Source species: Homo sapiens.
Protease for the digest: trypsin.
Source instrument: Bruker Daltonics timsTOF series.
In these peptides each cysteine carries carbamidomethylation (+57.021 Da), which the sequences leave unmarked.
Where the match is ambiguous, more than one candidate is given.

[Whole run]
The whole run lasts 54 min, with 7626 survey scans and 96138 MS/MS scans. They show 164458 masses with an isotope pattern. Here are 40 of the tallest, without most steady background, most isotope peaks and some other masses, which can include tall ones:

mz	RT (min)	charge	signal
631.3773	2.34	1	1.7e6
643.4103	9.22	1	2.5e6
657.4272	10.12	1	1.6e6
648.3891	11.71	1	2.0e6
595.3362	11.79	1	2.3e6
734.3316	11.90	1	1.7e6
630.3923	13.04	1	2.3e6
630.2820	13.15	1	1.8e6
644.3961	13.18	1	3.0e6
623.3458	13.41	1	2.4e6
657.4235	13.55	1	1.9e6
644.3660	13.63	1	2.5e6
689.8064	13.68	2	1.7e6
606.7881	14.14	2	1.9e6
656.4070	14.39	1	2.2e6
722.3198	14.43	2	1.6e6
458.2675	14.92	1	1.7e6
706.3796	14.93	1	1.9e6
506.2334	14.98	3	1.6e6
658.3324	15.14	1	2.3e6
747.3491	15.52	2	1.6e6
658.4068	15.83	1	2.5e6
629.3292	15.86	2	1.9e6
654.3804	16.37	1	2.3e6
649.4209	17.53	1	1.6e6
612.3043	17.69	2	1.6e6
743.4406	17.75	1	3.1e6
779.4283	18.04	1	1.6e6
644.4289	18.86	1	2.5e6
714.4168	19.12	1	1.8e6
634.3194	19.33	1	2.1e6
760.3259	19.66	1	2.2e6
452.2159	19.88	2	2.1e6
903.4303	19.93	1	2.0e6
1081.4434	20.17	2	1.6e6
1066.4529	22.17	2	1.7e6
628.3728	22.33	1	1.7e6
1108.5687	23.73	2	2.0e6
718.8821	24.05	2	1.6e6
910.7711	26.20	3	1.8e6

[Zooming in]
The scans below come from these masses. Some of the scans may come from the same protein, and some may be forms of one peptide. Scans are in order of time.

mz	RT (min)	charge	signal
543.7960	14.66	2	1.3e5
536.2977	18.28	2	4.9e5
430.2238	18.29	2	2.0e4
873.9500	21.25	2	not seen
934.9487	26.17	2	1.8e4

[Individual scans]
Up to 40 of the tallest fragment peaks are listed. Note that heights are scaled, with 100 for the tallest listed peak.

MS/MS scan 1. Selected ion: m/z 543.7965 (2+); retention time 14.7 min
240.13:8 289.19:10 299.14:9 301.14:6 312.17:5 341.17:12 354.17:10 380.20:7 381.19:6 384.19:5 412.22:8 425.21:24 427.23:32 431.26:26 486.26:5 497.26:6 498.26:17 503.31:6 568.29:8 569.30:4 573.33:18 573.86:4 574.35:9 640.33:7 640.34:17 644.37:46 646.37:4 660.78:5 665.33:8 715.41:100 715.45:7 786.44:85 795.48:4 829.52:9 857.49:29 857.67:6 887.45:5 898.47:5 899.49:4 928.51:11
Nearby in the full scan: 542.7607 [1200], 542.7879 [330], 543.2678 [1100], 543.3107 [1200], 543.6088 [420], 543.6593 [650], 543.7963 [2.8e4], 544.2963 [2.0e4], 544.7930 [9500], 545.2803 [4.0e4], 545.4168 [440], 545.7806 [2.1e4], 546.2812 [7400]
Ions assigned: y4 at 431.26, y6 at 715.41, y7 at 786.44, y8 at 857.49, b9 at 898.47, b5-H2O at 354.17, b8-H2O²⁺ at 384.19
Likeliest peptide: AASAAQRELVA [99%]

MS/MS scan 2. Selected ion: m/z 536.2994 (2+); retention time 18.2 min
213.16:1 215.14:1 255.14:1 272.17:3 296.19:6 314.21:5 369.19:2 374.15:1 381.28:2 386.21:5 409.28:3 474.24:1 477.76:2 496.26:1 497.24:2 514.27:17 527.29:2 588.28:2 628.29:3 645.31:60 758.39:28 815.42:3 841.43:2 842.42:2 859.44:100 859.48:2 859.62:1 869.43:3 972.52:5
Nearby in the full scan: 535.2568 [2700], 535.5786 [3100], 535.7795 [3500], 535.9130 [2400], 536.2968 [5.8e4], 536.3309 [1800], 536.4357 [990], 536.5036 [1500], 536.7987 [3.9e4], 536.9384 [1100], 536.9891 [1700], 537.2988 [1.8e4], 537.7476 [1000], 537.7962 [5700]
Ions assigned: y2 at 272.17, y3 at 386.21, y4 at 514.27, y5 at 645.31, y6 at 758.39, y7 at 859.44, y8 at 972.52, b2 at 213.16, b3 at 314.21, y2-NH3 at 255.14, y3-NH3 at 369.19, y4-H2O at 496.26, y4-NH3 at 497.24, y5-NH3 at 628.29, y7-H2O at 841.43, y7-NH3 at 842.42, y8-H2O²⁺ at 477.76, b3-H2O at 296.19, b4-H2O at 409.28, precursor-H2O²⁺ at 527.29, int IT at 215.14, int MQN at 374.15, int TIMQ at 474.24
Likeliest peptide: VITIMQNPR [99%]

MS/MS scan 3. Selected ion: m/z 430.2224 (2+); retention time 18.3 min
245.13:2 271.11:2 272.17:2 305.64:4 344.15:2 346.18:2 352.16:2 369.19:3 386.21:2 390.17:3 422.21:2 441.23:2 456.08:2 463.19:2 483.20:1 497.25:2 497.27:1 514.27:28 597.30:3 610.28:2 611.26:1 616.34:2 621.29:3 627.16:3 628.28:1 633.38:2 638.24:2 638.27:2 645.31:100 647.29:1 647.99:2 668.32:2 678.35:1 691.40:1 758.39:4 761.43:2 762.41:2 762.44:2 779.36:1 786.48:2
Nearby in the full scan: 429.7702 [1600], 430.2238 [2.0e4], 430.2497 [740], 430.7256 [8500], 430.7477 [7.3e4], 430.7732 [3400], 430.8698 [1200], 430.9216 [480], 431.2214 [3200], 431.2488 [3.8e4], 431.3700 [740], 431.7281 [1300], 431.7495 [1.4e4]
Compared with scan 2, the neutral mass is about 212.15 Da lighter. The two peak together, so the shorter may have broken off the longer in the ion source. The peaks in common include scan 2's y2, y3, y4, y5 and y6.
Ions assigned: y2 at 272.17, y3 at 386.21, y4 at 514.27, y5 at 645.31, y6 at 758.39, b3 at 346.18, y3-NH3 at 369.19, y4-NH3 at 497.25, y5-NH3 at 628.28, int IM at 245.13
Likeliest peptide: TIMQNPR [99%]

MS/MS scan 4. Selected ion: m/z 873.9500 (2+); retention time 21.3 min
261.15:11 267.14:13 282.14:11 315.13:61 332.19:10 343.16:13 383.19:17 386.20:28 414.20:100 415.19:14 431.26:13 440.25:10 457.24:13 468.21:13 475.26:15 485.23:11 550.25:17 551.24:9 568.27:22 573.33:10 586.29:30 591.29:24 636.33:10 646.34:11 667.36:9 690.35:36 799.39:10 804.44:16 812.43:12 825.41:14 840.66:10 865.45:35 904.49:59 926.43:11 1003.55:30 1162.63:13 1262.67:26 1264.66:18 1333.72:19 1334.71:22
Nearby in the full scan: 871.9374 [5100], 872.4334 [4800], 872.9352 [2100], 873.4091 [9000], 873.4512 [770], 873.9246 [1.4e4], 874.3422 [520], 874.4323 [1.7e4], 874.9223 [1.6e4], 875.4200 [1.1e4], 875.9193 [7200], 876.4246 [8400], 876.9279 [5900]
Ions assigned: y2 at 261.15, y3 at 332.19, y4 at 431.26, y5 at 591.29, y6 at 690.35, y8 at 904.49, y9 at 1003.55, y12 at 1262.67, y13 at 1333.72, y13²⁺ at 667.36, b3 at 315.13, b4 at 414.20, b5 at 485.23, b6 at 586.29, b5-NH3 at 468.21, b6-H2O at 568.27, b9-H2O at 825.41, b10-H2O at 926.43, a4 at 386.20, precursor-NH3²⁺ at 865.45
Likeliest peptide: ADQVATGTVTIVCVANK [99%]

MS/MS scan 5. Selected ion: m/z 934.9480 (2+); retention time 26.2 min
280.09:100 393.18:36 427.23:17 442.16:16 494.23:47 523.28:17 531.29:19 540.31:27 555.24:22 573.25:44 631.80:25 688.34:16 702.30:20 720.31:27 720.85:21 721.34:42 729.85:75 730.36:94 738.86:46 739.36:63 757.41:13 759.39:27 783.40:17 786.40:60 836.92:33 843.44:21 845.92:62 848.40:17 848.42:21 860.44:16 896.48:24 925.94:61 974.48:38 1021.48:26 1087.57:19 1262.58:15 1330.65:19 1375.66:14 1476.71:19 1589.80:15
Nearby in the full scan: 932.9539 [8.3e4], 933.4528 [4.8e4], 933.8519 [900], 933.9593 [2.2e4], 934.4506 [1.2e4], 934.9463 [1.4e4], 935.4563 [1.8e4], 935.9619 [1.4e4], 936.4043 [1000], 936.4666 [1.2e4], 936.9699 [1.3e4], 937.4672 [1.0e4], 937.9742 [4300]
Ions assigned: y2 at 280.09, y3 at 393.18, y4 at 494.23, y9 at 1021.48, b6 at 573.25, b7 at 720.31, b8 at 848.42, b12 at 1262.58, b12²⁺ at 631.80, b13 at 1375.66, b13²⁺ at 688.34, b14 at 1476.71, b14²⁺ at 738.86, b15 at 1589.80, b16²⁺ at 845.92, b5-H2O at 442.16, b6-H2O at 555.24, b7-H2O at 702.30, b14-H2O²⁺ at 729.85, b14-NH3²⁺ at 730.36, b15-H2O²⁺ at 786.40, b16-H2O²⁺ at 836.92, precursor-H2O²⁺ at 925.94, b14²⁺+i at 739.36
Likeliest peptide: ESEGGLFKPTDTLTLTC [99%]

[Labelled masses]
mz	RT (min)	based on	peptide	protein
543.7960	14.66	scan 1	AASAAQRELVA	TLN1
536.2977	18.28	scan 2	VITIMQNPR	RPS18
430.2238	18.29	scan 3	TIMQNPR	RPS18
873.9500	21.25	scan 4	ADQVATGTVTIVCVANK	-
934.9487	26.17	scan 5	ESEGGLFKPTDTLTLTC	-

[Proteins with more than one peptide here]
- Scans 2 and 3: 2 peptides of Small ribosomal subunit protein uS13 (RPS18, P62269). These scans cover residues 67-75 of its 152 residues.